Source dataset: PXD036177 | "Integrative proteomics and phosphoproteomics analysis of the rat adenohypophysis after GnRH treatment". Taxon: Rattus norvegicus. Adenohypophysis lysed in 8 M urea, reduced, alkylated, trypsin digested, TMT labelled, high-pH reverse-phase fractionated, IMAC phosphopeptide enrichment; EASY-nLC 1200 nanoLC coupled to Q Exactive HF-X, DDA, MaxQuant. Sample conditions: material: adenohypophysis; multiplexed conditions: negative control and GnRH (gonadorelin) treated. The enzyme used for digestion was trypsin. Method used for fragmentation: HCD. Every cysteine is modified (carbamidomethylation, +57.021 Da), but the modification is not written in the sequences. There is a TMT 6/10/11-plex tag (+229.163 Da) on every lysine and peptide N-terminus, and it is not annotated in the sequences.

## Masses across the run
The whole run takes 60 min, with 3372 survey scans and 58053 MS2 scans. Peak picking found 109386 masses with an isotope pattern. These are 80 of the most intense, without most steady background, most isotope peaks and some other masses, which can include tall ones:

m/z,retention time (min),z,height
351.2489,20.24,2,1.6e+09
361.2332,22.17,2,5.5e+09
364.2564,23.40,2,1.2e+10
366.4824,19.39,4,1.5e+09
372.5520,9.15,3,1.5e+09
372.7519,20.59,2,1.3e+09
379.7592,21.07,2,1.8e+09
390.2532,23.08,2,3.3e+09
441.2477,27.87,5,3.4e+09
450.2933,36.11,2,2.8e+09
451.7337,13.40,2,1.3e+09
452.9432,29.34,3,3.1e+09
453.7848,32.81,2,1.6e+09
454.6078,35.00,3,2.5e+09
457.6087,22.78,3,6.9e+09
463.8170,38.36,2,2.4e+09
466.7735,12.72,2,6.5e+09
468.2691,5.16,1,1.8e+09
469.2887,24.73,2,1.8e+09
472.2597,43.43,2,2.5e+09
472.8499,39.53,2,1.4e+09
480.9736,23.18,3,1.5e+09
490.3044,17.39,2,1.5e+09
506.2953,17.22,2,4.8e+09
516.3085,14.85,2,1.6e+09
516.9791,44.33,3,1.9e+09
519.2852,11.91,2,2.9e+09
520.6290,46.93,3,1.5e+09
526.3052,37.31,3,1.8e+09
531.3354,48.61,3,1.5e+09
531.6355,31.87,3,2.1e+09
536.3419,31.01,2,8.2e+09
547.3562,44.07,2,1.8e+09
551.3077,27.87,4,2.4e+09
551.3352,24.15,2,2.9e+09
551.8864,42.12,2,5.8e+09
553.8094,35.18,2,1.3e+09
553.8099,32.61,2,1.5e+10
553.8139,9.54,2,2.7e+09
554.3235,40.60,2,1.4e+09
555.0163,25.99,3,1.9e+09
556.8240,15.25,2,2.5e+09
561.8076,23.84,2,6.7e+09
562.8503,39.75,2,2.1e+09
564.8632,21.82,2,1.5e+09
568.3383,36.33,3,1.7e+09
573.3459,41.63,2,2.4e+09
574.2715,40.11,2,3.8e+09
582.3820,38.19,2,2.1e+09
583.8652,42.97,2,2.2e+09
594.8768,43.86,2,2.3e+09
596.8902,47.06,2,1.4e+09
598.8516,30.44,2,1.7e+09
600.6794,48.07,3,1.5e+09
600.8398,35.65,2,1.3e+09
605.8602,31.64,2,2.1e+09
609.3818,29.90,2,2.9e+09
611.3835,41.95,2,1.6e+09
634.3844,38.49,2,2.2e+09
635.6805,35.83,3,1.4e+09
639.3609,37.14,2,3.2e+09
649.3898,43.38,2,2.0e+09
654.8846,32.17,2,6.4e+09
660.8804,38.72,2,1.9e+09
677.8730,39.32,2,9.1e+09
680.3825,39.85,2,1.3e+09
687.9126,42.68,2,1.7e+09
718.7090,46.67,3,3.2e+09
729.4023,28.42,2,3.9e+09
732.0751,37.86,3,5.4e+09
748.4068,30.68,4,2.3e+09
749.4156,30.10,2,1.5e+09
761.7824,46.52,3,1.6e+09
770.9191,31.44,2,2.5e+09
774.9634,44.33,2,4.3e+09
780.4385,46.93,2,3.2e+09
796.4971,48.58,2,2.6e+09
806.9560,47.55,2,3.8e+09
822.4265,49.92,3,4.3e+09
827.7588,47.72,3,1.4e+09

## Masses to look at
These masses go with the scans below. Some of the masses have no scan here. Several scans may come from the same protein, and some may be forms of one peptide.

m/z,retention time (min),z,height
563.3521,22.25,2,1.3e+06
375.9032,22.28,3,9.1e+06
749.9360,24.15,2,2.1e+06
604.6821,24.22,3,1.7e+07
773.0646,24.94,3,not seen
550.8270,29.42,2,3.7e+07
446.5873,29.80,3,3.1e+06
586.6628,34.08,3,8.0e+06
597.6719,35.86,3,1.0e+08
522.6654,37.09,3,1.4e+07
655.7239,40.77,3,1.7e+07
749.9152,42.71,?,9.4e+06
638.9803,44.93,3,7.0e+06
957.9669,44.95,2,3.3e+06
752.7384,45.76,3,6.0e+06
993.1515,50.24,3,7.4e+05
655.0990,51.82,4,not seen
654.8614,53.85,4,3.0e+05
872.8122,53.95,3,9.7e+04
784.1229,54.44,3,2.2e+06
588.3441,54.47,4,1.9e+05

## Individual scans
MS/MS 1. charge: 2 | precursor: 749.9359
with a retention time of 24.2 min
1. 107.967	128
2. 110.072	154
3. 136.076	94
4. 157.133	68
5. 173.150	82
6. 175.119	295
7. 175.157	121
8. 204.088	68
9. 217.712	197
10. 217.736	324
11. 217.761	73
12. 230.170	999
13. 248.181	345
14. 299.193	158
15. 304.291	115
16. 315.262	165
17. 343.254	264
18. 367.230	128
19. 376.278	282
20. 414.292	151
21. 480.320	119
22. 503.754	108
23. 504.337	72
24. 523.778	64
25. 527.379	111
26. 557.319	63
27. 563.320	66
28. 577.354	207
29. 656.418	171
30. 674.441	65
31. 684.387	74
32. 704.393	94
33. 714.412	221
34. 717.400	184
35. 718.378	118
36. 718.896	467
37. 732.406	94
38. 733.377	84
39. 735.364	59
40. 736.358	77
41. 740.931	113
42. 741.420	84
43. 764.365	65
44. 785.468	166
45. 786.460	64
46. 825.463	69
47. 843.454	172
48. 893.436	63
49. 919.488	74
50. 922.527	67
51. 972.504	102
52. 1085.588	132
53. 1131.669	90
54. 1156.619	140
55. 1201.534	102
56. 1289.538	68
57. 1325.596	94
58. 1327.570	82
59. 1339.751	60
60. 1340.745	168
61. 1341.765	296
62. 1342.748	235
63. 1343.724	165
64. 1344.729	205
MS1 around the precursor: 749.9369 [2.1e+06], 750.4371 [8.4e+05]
Match: IALEEHGSGK (99%)
Interpreted peaks:
- 230.170: whole tag
- 376.278: y1
- 343.254: b1
- 714.412: y5
- 577.354: y4
- 843.454: y6
- 656.418: b4
- 785.468: b5
- 315.262: a1
- 110.072: immonium H
- 414.292: b2
- 1156.619: y9
- 1085.588: y8
- 740.931: precursor-H2O(2+)
- 527.379: b3
- 972.504: y7
- 741.420: precursor-NH3(2+)
- 825.463: y6-H2O
- 922.527: b6

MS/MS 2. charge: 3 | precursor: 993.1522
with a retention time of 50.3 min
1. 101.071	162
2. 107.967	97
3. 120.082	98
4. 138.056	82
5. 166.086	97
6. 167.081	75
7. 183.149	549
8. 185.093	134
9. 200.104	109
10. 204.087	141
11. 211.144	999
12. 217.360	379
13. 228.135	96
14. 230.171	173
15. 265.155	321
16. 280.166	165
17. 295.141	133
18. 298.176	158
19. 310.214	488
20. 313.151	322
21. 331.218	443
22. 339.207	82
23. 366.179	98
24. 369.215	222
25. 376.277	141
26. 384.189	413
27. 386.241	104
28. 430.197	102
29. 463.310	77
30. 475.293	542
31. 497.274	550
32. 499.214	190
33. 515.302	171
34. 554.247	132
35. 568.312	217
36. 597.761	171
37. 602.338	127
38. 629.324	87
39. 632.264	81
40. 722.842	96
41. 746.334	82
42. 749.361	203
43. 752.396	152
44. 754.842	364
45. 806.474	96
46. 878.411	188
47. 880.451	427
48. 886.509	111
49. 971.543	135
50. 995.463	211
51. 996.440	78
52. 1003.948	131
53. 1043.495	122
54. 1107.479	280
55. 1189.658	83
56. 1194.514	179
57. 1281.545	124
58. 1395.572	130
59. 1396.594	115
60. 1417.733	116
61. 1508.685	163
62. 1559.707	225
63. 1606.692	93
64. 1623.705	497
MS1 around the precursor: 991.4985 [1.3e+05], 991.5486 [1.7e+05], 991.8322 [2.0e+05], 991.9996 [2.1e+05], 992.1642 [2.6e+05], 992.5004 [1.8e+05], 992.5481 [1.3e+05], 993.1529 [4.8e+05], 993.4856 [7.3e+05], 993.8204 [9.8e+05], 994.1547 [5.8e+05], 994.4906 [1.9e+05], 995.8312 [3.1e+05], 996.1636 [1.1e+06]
Match: TPSSM[Oxidation]ENDSSNLDPSQAPSLAQPLVF (99%)
Interpreted peaks:
- 497.274: int PSLAQ
- 475.293: y4
- 1623.705: b13
- 310.214: int PLV
- 331.218: b1
- 384.189: int PSQA
- 313.151: int PSQ
- 265.155: y2
- 1107.479: b8
- 1559.707: b13-CH4SO
- 369.215: int APSL
- 749.361: b5
- 878.411: b6
- 1194.514: b9
- 230.171: whole tag
- 515.302: b3
- 280.166: int PSL-H2O
- 1508.685: b12
- 101.071: immonium Q
- 298.176: int PSL
- 971.543: y9
- 295.141: int PSQ-H2O
- 1395.572: b11
- 602.338: b4
- 1281.545: b10
- 120.082: immonium F
- 166.086: y1
- 1606.692: b13-NH3

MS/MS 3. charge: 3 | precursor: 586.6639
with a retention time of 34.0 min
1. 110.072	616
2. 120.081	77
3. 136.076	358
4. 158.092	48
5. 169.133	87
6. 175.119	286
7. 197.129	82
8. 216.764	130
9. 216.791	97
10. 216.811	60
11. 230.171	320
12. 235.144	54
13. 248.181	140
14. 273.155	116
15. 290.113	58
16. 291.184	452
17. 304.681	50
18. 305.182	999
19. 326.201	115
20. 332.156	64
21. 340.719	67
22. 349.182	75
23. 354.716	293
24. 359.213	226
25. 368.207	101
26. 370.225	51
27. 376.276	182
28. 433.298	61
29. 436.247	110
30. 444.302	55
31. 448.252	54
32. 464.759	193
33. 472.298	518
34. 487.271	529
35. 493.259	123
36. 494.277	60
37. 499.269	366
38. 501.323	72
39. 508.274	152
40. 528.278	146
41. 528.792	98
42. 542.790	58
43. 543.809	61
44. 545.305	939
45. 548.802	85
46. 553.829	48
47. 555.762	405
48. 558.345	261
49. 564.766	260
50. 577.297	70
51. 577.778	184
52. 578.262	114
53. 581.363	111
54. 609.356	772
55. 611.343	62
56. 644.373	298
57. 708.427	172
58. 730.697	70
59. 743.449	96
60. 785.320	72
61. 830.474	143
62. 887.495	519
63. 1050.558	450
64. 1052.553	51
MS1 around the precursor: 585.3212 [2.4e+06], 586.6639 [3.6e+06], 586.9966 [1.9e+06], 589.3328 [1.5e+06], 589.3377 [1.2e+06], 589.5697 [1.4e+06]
Match: ELHVYGSVVPVSSR (99%)
Interpreted peaks:
- 305.182: b3(2+)
- 545.305: y5
- 609.356: b3
- 110.072: immonium H
- 887.495: y9
- 472.298: b2
- 1050.558: y10
- 499.269: b7-H2O(2+)
- 136.076: immonium Y
- 230.171: whole tag
- 644.373: y6
- 354.716: b4(2+)
- 175.119: y1
- 359.213: b1
- 464.759: b6(2+)
- 708.427: b4
- 508.274: b7(2+)
- 528.278: y5-NH3
- 830.474: y8
- 273.155: y5(2+)
- 581.363: a3
- 436.247: b5(2+)
- 743.449: y7
- 169.133: int VP-CO
- 548.802: b8-H2O(2+)
- 197.129: int VP
- 349.182: y3
- 332.156: y3-NH3
- 444.302: a2
- 448.252: y4
- 158.092: y1-NH3

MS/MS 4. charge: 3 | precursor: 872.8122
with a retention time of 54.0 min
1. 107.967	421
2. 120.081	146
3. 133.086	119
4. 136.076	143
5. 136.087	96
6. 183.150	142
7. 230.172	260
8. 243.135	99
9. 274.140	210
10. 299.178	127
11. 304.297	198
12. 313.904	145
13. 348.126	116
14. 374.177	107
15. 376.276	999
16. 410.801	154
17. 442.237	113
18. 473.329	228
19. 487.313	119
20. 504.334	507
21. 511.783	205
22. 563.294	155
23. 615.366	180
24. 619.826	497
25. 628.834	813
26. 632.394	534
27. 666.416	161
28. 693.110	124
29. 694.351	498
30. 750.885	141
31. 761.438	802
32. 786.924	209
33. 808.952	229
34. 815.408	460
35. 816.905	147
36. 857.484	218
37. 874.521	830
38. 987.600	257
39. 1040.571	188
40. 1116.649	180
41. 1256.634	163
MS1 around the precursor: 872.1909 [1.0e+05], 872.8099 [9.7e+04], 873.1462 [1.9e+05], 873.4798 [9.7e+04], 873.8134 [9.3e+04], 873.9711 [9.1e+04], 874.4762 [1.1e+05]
Match: LHSVCTLSEMLEILEQQK (99%)
Interpreted peaks:
- 376.276: y1
- 874.521: y5
- 628.834: b9(2+)
- 761.438: y4
- 632.394: y3
- 504.334: y2
- 694.351: b10(2+)
- 619.826: b9-H2O(2+)
- 815.408: b12(2+)
- 230.172: whole tag
- 987.600: y6
- 857.484: y5-NH3
- 511.783: b7-H2O(2+)
- 1040.571: b7
- 615.366: y8(2+)
- 1116.649: y7
- 1256.634: b9
- 666.416: b4
- 750.885: b11(2+)
- 487.313: y2-NH3
- 348.126: int SEM
- 374.177: int EML
- 243.135: int LE

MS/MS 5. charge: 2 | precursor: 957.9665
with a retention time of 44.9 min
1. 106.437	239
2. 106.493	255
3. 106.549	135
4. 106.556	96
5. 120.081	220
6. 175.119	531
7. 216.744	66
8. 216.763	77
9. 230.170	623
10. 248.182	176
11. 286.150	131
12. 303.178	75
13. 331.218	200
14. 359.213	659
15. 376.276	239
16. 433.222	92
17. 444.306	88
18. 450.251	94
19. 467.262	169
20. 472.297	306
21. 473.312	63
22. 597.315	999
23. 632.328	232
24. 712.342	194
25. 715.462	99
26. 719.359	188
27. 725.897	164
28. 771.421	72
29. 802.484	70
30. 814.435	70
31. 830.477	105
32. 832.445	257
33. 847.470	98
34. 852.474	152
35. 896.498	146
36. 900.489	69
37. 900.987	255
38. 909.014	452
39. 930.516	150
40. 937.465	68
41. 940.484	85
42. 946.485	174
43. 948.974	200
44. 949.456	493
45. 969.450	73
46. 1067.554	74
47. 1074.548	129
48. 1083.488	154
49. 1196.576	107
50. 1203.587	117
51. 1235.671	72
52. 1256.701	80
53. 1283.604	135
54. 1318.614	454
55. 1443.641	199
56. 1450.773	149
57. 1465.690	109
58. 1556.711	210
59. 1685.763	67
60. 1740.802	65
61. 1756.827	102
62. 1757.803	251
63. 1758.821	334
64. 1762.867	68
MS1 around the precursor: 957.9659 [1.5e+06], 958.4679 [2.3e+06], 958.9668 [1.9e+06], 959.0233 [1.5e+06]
Match: ELCSLNQEDFFQR (99%)
Interpreted peaks:
- 597.315: y4
- 359.213: b1
- 230.170: whole tag
- 175.119: y1
- 949.456: precursor-NH3(2+)
- 1318.614: b9
- 472.297: b2
- 832.445: b5
- 632.328: b3
- 120.081: immonium F
- 1556.711: y12
- 331.218: a1
- 1443.641: y11
- 712.342: y5
- 719.359: b4
- 946.485: b6
- 1083.488: y8
- 1283.604: y10
- 286.150: y2-NH3
- 1074.548: b7
- 1203.587: b8
- 1465.690: b10
- 1196.576: y9
- 450.251: y3
- 433.222: y3-NH3
- 444.306: a2
- 303.178: y2
- 969.450: y7
- 814.435: b5-H2O
- 1740.802: b12

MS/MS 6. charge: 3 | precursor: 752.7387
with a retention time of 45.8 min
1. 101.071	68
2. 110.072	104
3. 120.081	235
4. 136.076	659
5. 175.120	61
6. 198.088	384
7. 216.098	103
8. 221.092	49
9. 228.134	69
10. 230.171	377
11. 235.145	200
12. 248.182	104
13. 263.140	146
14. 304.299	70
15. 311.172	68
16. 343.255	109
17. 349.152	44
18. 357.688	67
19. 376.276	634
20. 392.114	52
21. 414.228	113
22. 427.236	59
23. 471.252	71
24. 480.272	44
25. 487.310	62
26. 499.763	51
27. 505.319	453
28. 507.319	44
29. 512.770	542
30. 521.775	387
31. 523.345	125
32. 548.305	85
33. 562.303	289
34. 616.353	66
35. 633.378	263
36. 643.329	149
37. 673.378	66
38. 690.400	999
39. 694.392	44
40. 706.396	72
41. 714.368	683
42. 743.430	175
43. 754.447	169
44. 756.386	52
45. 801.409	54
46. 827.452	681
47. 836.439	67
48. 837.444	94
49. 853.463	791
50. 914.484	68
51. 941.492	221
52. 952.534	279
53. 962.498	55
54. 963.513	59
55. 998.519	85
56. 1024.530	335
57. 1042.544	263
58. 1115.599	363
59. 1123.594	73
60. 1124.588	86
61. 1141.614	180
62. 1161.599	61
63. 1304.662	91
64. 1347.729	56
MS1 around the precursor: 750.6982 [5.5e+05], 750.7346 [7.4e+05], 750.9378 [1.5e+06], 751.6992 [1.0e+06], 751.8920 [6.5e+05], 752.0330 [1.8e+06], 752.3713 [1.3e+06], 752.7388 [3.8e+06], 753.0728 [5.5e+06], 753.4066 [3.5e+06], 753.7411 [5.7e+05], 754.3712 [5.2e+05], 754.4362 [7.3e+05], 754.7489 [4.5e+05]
Match: SYYAINTVYVYGQEK (99%)
Interpreted peaks:
- 690.400: y4
- 853.463: y5
- 714.368: b4
- 827.452: b5
- 136.076: immonium Y
- 376.276: y1
- 505.319: y2
- 198.088: int NT-H2O
- 230.171: whole tag
- 1115.599: y7
- 1024.530: b7-H2O
- 952.534: y6
- 633.378: y3
- 1042.544: b7
- 941.492: b6
- 235.145: int VY-CO
- 1141.614: b8
- 643.329: b3
- 263.140: int VY
- 216.098: int NT
- 1124.588: b8-NH3
- 1123.594: b8-H2O
- 228.134: int IN
- 101.071: immonium Q
- 836.439: y5-NH3
- 616.353: y3-NH3
- 673.378: y4-NH3
- 487.310: y2-H2O
- 427.236: y5(2+)
- 221.092: int YG
- 349.152: int YGQ

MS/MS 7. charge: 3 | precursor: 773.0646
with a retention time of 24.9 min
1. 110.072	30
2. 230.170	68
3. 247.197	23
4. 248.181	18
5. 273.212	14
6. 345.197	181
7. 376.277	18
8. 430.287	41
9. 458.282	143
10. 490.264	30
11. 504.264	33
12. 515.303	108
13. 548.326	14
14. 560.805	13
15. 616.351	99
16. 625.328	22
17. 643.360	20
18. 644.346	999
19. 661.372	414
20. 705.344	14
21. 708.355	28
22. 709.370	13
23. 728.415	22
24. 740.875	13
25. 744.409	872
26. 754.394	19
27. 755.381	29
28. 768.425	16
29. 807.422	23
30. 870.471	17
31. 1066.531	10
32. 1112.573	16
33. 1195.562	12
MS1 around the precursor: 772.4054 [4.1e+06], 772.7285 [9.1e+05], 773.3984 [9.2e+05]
Match: VTNSHPNPEPENLSVGPGSR (60%); alternatively something else (40%)
Interpreted peaks:
- 230.170: whole tag
- 430.287: b2
- 490.264: b7(2+)
- 110.072: immonium H
- 768.425: b5
- 1112.573: y11

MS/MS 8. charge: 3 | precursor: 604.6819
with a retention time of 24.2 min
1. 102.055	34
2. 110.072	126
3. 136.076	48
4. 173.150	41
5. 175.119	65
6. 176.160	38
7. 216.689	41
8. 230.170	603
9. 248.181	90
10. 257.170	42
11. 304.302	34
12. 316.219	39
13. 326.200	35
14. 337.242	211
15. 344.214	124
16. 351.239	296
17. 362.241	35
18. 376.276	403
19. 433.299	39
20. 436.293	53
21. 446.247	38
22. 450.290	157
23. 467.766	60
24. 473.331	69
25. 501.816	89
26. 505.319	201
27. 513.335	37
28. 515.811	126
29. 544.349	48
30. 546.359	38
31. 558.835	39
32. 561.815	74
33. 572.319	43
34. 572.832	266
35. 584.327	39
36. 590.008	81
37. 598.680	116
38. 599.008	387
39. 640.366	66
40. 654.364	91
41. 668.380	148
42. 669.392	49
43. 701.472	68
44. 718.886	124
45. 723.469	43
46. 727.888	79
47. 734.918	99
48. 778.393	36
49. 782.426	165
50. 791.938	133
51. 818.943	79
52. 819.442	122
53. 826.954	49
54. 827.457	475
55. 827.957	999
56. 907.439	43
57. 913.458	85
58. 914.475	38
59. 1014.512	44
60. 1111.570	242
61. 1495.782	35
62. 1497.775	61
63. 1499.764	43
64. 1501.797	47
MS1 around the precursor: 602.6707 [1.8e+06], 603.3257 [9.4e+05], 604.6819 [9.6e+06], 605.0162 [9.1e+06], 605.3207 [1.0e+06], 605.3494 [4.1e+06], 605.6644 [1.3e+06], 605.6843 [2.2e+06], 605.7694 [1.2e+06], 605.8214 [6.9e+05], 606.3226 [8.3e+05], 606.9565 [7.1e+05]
Match: NKPTMNYEK (99%)
Interpreted peaks:
- 230.170: whole tag
- 376.276: y1
- 599.008: precursor-NH3(3+)
- 351.239: b2(2+)
- 572.832: b6(2+)
- 1111.570: y7
- 505.319: y2
- 782.426: y4
- 450.290: b4(2+)
- 668.380: y3
- 515.811: b5(2+)
- 344.214: b1
- 718.886: b8(2+)
- 598.680: precursor-H2O(3+)
- 734.918: y8(2+)
- 654.364: b7(2+)
- 913.458: y5
- 701.472: b2
- 136.076: immonium Y
- 1014.512: y6
- 316.219: a1
- 102.055: immonium E

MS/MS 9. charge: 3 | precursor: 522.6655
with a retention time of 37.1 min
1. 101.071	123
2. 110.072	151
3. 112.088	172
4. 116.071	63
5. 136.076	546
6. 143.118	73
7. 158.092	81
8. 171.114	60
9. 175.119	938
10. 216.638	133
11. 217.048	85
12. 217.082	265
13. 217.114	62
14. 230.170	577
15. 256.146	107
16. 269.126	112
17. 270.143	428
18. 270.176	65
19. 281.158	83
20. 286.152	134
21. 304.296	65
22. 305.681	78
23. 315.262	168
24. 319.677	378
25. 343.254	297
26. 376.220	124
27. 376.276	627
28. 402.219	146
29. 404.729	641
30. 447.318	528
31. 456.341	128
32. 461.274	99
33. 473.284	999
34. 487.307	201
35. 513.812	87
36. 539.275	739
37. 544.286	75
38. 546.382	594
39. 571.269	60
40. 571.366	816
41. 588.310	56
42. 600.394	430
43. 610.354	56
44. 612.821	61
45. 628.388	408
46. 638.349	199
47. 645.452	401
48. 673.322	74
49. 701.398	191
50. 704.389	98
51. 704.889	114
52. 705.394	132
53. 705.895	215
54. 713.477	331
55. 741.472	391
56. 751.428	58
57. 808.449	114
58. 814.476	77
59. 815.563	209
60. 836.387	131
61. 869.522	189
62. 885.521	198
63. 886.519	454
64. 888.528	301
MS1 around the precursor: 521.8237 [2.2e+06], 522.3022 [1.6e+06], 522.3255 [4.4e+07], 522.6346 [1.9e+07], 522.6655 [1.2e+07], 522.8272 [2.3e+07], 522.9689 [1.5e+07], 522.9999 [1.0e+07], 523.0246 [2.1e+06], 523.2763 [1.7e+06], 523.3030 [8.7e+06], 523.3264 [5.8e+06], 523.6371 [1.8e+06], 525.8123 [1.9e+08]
Match: GDHVIGIVVAK (99%)
Interpreted peaks:
- 539.275: b3
- 404.729: b6(2+)
- 376.276: y1
- 546.382: y3
- 230.170: whole tag
- 447.318: y2
- 270.143: b3(2+)
- 645.452: y4
- 319.677: b4(2+)
- 815.563: y6
- 638.349: b4
- 110.072: immonium H
- 402.219: b2
- 376.220: b5(2+)
- 808.449: b6
- 461.274: b7(2+)
- 751.428: b5
- 610.354: a4

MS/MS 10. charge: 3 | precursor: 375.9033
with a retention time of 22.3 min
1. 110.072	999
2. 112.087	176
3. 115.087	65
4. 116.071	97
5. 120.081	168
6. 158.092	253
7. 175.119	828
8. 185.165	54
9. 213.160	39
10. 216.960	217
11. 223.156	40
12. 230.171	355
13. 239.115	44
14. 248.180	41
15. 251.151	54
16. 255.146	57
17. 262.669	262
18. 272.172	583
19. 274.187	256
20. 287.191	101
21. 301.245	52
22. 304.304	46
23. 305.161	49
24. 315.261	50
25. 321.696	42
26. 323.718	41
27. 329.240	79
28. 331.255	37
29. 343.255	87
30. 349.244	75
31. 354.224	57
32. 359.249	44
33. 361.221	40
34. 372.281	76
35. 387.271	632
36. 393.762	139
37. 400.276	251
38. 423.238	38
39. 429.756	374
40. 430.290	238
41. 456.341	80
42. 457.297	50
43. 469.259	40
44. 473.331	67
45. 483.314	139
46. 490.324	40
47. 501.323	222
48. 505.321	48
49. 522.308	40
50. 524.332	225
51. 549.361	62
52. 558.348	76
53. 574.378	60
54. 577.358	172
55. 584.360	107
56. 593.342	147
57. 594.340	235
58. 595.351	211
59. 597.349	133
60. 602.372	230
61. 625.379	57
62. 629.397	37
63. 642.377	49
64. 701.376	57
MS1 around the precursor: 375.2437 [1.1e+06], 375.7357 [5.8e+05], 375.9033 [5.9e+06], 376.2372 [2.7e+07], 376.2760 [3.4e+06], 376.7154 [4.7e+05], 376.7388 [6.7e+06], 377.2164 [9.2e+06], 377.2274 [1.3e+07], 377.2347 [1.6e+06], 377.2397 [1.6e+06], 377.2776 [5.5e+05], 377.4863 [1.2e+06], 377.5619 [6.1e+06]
Match: GLTTHLVR (99%)
Interpreted peaks:
- 110.072: immonium H
- 175.119: y1
- 387.271: y3
- 230.171: whole tag
- 262.669: y4(2+)
- 274.187: y2
- 158.092: y1-NH3
- 400.276: b2
- 602.372: b4
- 524.332: y4
- 501.323: b3
- 112.087: immonium R-NH3
- 483.314: b3-H2O
- 584.360: b4-H2O
- 287.191: b1
- 372.281: a2
- 473.331: a3
- 574.378: a4
- 625.379: y5
- 251.151: int HL
- 185.165: int LV-CO
- 239.115: int TH
- 223.156: int HL-CO
- 213.160: int LV

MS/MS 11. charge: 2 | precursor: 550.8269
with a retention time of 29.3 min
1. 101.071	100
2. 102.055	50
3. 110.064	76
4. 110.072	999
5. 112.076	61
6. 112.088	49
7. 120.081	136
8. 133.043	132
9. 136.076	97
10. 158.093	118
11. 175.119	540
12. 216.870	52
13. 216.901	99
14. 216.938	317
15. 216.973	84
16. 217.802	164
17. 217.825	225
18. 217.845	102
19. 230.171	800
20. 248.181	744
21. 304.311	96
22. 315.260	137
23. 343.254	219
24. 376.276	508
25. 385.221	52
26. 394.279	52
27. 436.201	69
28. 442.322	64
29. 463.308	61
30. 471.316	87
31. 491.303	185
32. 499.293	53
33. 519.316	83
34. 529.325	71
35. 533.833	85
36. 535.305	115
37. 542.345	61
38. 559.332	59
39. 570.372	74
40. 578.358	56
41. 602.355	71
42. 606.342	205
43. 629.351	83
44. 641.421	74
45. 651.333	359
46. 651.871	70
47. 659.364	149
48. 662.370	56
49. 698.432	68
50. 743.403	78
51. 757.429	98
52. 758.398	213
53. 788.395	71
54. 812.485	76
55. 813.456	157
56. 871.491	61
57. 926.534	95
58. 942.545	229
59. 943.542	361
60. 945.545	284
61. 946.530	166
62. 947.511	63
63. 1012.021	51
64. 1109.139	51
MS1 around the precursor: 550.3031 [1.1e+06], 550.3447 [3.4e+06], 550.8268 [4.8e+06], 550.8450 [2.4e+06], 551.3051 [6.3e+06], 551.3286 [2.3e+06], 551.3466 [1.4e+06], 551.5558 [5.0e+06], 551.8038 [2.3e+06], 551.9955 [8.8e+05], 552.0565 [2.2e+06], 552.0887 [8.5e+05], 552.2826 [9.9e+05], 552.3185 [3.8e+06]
Match: IVCGPGLR (75%); alternatively something else (25%)
Interpreted peaks:
- 230.171: whole tag
- 175.119: y1
- 343.254: b1
- 758.398: y7
- 813.456: b6
- 315.260: a1
- 133.043: immonium C(cam)
- 158.093: y1-NH3
- 926.534: b7
- 602.355: b3
- 442.322: b2
- 499.293: y5
- 112.088: immonium R-NH3

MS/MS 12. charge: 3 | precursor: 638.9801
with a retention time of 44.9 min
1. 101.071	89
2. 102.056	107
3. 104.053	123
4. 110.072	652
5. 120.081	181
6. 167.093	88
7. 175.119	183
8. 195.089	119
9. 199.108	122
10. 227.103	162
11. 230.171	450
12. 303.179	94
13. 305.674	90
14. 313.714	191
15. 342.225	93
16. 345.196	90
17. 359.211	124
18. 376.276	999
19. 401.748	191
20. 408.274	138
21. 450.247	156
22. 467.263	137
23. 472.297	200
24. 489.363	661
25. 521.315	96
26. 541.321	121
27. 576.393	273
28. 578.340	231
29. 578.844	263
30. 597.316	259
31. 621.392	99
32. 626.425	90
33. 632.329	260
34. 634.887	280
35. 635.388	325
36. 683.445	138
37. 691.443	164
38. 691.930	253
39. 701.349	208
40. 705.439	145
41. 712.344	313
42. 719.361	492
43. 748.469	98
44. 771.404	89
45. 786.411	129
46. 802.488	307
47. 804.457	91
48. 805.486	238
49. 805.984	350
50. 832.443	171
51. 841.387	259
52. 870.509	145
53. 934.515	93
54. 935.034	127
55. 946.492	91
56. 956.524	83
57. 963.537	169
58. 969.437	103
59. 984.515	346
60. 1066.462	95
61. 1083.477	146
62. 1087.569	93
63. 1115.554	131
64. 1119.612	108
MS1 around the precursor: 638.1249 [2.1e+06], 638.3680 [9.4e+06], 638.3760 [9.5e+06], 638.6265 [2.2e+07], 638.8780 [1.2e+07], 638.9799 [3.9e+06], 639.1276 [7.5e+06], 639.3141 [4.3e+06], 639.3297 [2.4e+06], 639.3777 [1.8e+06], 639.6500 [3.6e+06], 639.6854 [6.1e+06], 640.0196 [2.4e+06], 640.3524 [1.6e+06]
The same neutral mass as scan 5, at another charge and at about the same time. Shared peaks include that scan's b6, y1, y2, y3, y4, y5, y7 and y8.
Match: ELCSLNQEDFFQR (99%)
Interpreted peaks:
- 719.361: b4
- 230.171: whole tag
- 712.344: y5
- 632.329: b3
- 841.387: y6
- 597.316: y4
- 701.349: b4-H2O
- 472.297: b2
- 175.119: y1
- 120.081: immonium F
- 832.443: b5
- 450.247: y3
- 1083.477: y8
- 359.211: b1
- 102.056: immonium E
- 969.437: y7
- 1066.462: y8-NH3
- 303.179: y2
- 946.492: b6
- 101.071: immonium Q

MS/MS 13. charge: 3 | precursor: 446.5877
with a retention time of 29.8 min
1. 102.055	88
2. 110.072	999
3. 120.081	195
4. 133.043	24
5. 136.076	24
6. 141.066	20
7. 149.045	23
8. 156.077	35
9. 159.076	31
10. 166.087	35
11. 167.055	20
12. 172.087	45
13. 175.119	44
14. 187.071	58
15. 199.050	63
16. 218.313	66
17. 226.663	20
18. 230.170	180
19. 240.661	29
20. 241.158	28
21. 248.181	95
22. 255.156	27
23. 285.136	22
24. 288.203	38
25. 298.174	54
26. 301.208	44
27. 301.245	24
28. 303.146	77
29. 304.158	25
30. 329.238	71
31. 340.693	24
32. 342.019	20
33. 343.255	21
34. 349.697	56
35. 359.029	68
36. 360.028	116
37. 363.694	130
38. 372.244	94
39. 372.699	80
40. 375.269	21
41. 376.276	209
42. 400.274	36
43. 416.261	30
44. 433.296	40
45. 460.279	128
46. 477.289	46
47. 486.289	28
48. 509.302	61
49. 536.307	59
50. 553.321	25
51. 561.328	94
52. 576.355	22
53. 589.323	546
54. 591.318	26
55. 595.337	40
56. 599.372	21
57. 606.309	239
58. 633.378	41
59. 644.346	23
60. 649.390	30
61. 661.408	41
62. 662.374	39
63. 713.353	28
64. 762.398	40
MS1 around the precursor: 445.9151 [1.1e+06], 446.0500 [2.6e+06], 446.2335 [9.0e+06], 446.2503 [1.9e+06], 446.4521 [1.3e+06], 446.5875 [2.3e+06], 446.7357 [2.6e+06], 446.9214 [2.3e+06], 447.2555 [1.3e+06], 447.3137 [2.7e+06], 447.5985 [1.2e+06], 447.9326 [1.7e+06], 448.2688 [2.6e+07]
Match: GFGDVGEAK (90%)
Interpreted peaks:
- 606.309: b4
- 376.276: y1
- 120.081: immonium F
- 230.170: whole tag
- 102.055: immonium E
- 633.378: y4
- 762.398: b6
- 576.355: y3

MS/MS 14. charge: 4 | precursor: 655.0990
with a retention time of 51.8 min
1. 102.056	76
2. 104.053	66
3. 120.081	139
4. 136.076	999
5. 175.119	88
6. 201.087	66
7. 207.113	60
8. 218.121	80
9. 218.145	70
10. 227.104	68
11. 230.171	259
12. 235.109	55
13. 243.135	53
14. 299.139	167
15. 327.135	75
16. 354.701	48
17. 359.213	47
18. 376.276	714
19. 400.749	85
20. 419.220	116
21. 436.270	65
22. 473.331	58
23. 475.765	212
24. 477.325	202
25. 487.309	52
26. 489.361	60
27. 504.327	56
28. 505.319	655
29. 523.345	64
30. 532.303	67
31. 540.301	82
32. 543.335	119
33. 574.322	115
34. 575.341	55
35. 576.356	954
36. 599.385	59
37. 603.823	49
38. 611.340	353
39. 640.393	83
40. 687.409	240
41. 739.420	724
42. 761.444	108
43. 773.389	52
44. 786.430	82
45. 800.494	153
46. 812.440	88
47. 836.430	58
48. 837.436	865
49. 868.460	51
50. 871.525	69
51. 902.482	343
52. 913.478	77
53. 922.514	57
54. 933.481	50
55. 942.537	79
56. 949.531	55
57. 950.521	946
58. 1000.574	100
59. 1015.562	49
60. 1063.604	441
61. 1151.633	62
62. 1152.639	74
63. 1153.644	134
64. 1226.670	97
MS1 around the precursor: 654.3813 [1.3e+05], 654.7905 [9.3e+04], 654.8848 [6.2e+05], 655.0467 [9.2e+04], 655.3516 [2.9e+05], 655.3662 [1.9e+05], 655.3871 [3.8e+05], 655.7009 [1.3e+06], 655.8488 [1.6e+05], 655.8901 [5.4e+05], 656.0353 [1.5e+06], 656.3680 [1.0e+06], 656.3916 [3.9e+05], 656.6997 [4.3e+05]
Match: ACLLIAEMSSAGSLATGDYTK (99%)
Interpreted peaks:
- 136.076: immonium Y
- 376.276: y1
- 230.171: whole tag
- 687.409: b4
- 477.325: y2
- 800.494: b5
- 574.322: b3
- 1000.574: b7
- 812.440: y5
- 640.393: y3
- 540.301: y8-H2O(2+)
- 913.478: y6
- 102.056: immonium E
- 871.525: b6
- 104.053: immonium M

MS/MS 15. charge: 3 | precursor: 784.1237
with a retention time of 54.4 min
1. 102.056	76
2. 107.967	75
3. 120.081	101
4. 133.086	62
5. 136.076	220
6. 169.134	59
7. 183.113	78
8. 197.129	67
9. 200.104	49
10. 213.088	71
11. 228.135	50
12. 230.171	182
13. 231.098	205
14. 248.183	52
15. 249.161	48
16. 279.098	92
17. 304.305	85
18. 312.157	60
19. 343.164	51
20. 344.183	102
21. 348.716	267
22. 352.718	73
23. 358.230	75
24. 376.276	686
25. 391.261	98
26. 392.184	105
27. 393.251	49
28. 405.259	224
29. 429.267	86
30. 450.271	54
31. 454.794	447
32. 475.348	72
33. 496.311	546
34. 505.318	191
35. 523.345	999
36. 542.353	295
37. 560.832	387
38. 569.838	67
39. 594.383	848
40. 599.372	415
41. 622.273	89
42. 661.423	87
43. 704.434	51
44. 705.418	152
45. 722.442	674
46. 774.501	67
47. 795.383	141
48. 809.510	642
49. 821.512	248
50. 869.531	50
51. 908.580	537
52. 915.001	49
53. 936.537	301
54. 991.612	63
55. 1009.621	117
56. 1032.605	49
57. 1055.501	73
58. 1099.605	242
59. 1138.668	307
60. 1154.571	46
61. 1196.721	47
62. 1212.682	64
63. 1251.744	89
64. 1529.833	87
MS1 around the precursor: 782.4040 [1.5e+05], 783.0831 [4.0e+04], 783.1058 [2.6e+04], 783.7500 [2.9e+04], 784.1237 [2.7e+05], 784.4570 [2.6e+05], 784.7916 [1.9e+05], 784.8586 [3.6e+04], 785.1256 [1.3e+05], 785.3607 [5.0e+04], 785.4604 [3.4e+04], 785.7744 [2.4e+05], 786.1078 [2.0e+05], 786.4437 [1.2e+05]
Match: QALGPLVTELYDVQAFK (99%)
Interpreted peaks:
- 523.345: y2
- 594.383: y3
- 376.276: y1
- 722.442: y4
- 809.510: b6
- 908.580: b7
- 599.372: b4
- 1138.668: b9
- 936.537: y6
- 542.353: b3
- 821.512: y5
- 1099.605: y7
- 136.076: immonium Y
- 231.098: int TE
- 230.171: whole tag
- 705.418: y4-NH3
- 1009.621: b8
- 392.184: int LYD
- 344.183: int TEL
- 120.081: immonium F
- 279.098: int YD
- 1251.744: b10
- 1529.833: b12
- 429.267: b2
- 102.056: immonium E
- 358.230: b1
- 213.088: int TE-H2O
- 1212.682: y8
- 991.612: b8-H2O
- 704.434: y4-H2O
- 343.164: int DVQ
- 228.135: int VQ
- 200.104: int QA

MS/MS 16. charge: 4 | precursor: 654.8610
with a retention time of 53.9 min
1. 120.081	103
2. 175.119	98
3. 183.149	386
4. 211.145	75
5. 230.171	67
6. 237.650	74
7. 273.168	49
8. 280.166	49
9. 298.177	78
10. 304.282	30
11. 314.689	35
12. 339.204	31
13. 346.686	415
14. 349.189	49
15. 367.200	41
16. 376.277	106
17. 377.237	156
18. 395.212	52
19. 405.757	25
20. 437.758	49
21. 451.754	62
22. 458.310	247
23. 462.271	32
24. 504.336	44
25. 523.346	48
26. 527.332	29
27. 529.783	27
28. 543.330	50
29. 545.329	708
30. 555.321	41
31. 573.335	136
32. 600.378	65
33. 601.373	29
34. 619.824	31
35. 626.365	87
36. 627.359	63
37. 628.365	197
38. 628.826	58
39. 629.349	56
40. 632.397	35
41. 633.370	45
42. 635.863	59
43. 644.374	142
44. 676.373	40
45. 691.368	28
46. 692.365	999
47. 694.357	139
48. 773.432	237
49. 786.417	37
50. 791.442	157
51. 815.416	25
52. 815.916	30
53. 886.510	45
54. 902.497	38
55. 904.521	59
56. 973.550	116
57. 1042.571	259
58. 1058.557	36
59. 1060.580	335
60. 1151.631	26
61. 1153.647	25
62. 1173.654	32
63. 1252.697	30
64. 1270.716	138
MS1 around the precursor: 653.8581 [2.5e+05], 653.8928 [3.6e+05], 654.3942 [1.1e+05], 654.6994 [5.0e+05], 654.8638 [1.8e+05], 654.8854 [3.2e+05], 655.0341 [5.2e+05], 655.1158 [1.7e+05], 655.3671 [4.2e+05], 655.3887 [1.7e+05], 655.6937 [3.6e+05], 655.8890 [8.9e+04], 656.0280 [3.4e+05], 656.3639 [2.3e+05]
Same neutral mass as scan 4, in a different charge state and at about the same time. Shared peaks include scan 4's b9(2+), b10(2+), b12(2+), y1, y2 and y3.
Match: LHSVCTLSEMLEILEQQK (90%)
Interpreted peaks:
- 694.357: b10(2+)
- 376.277: y1
- 230.171: whole tag
- 628.826: b9(2+)
- 437.758: y5(2+)
- 504.336: y2
- 632.397: y3
- 619.824: b9-H2O(2+)
- 815.916: b12(2+)+i
- 815.416: b12(2+)

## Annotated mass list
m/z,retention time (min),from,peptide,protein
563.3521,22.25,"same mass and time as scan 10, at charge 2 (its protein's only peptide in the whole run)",GLTTHLVR,Slc25a36 (rests on one peptide)
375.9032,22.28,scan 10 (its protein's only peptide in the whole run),GLTTHLVR,Slc25a36 (rests on one peptide)
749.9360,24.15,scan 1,IALEEHGSGK,Elp3
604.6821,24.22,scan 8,NKPTMNYEK,Gabpa
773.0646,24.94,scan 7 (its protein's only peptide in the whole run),VTNSHPNPEPENLSVGPGSR (uncertain),"Pms1, if the peptide is right (rests on one peptide)"
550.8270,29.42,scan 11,IVCGPGLR (uncertain),"Exosc3, if the peptide is right"
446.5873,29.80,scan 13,GFGDVGEAK,Ubap2l
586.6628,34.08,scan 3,ELHVYGSVVPVSSR,Elp3
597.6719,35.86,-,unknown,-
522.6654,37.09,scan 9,GDHVIGIVVAK,Exosc3
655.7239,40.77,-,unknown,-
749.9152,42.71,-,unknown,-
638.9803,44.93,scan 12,ELCSLNQEDFFQR,Gabpa
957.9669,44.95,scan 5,ELCSLNQEDFFQR,Gabpa
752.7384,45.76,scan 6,SYYAINTVYVYGQEK,Rhot1
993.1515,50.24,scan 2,TPSSM[Oxidation]ENDSSNLDPSQAPSLAQPLVF,Ubap2l
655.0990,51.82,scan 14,ACLLIAEMSSAGSLATGDYTK,Umps
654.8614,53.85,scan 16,LHSVCTLSEMLEILEQQK,Umps
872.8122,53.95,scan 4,LHSVCTLSEMLEILEQQK,Umps
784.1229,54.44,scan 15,QALGPLVTELYDVQAFK,Umps
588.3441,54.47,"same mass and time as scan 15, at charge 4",QALGPLVTELYDVQAFK,Umps

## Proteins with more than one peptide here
- Scans 1 and 3: 2 peptides of Elongator complex protein 3 (Elp3, D4ACM1). These scans cover residues 481-494 and 515-524 of its 554 residues.
- Scans 2 and 13: 2 peptides of Ubiquitin associated protein 2-like (Ubap2l, A0A8I5ZUK2). These scans cover residues 327-352 and 381-389 of its 1123 residues.
- Scans 4, 14, 15 and 16: 3 peptides of Uridine 5'-monophosphate synthase (Umps, A0ABK0M2N2). These scans cover residues 6-22, 170-187 and 364-384 of its 494 residues.
- Scans 5, 8 and 12: 2 peptides of GA binding protein transcription factor subunit alpha (Gabpa, D4ACQ9). These scans cover residues 221-233 and 367-375 of its 456 residues.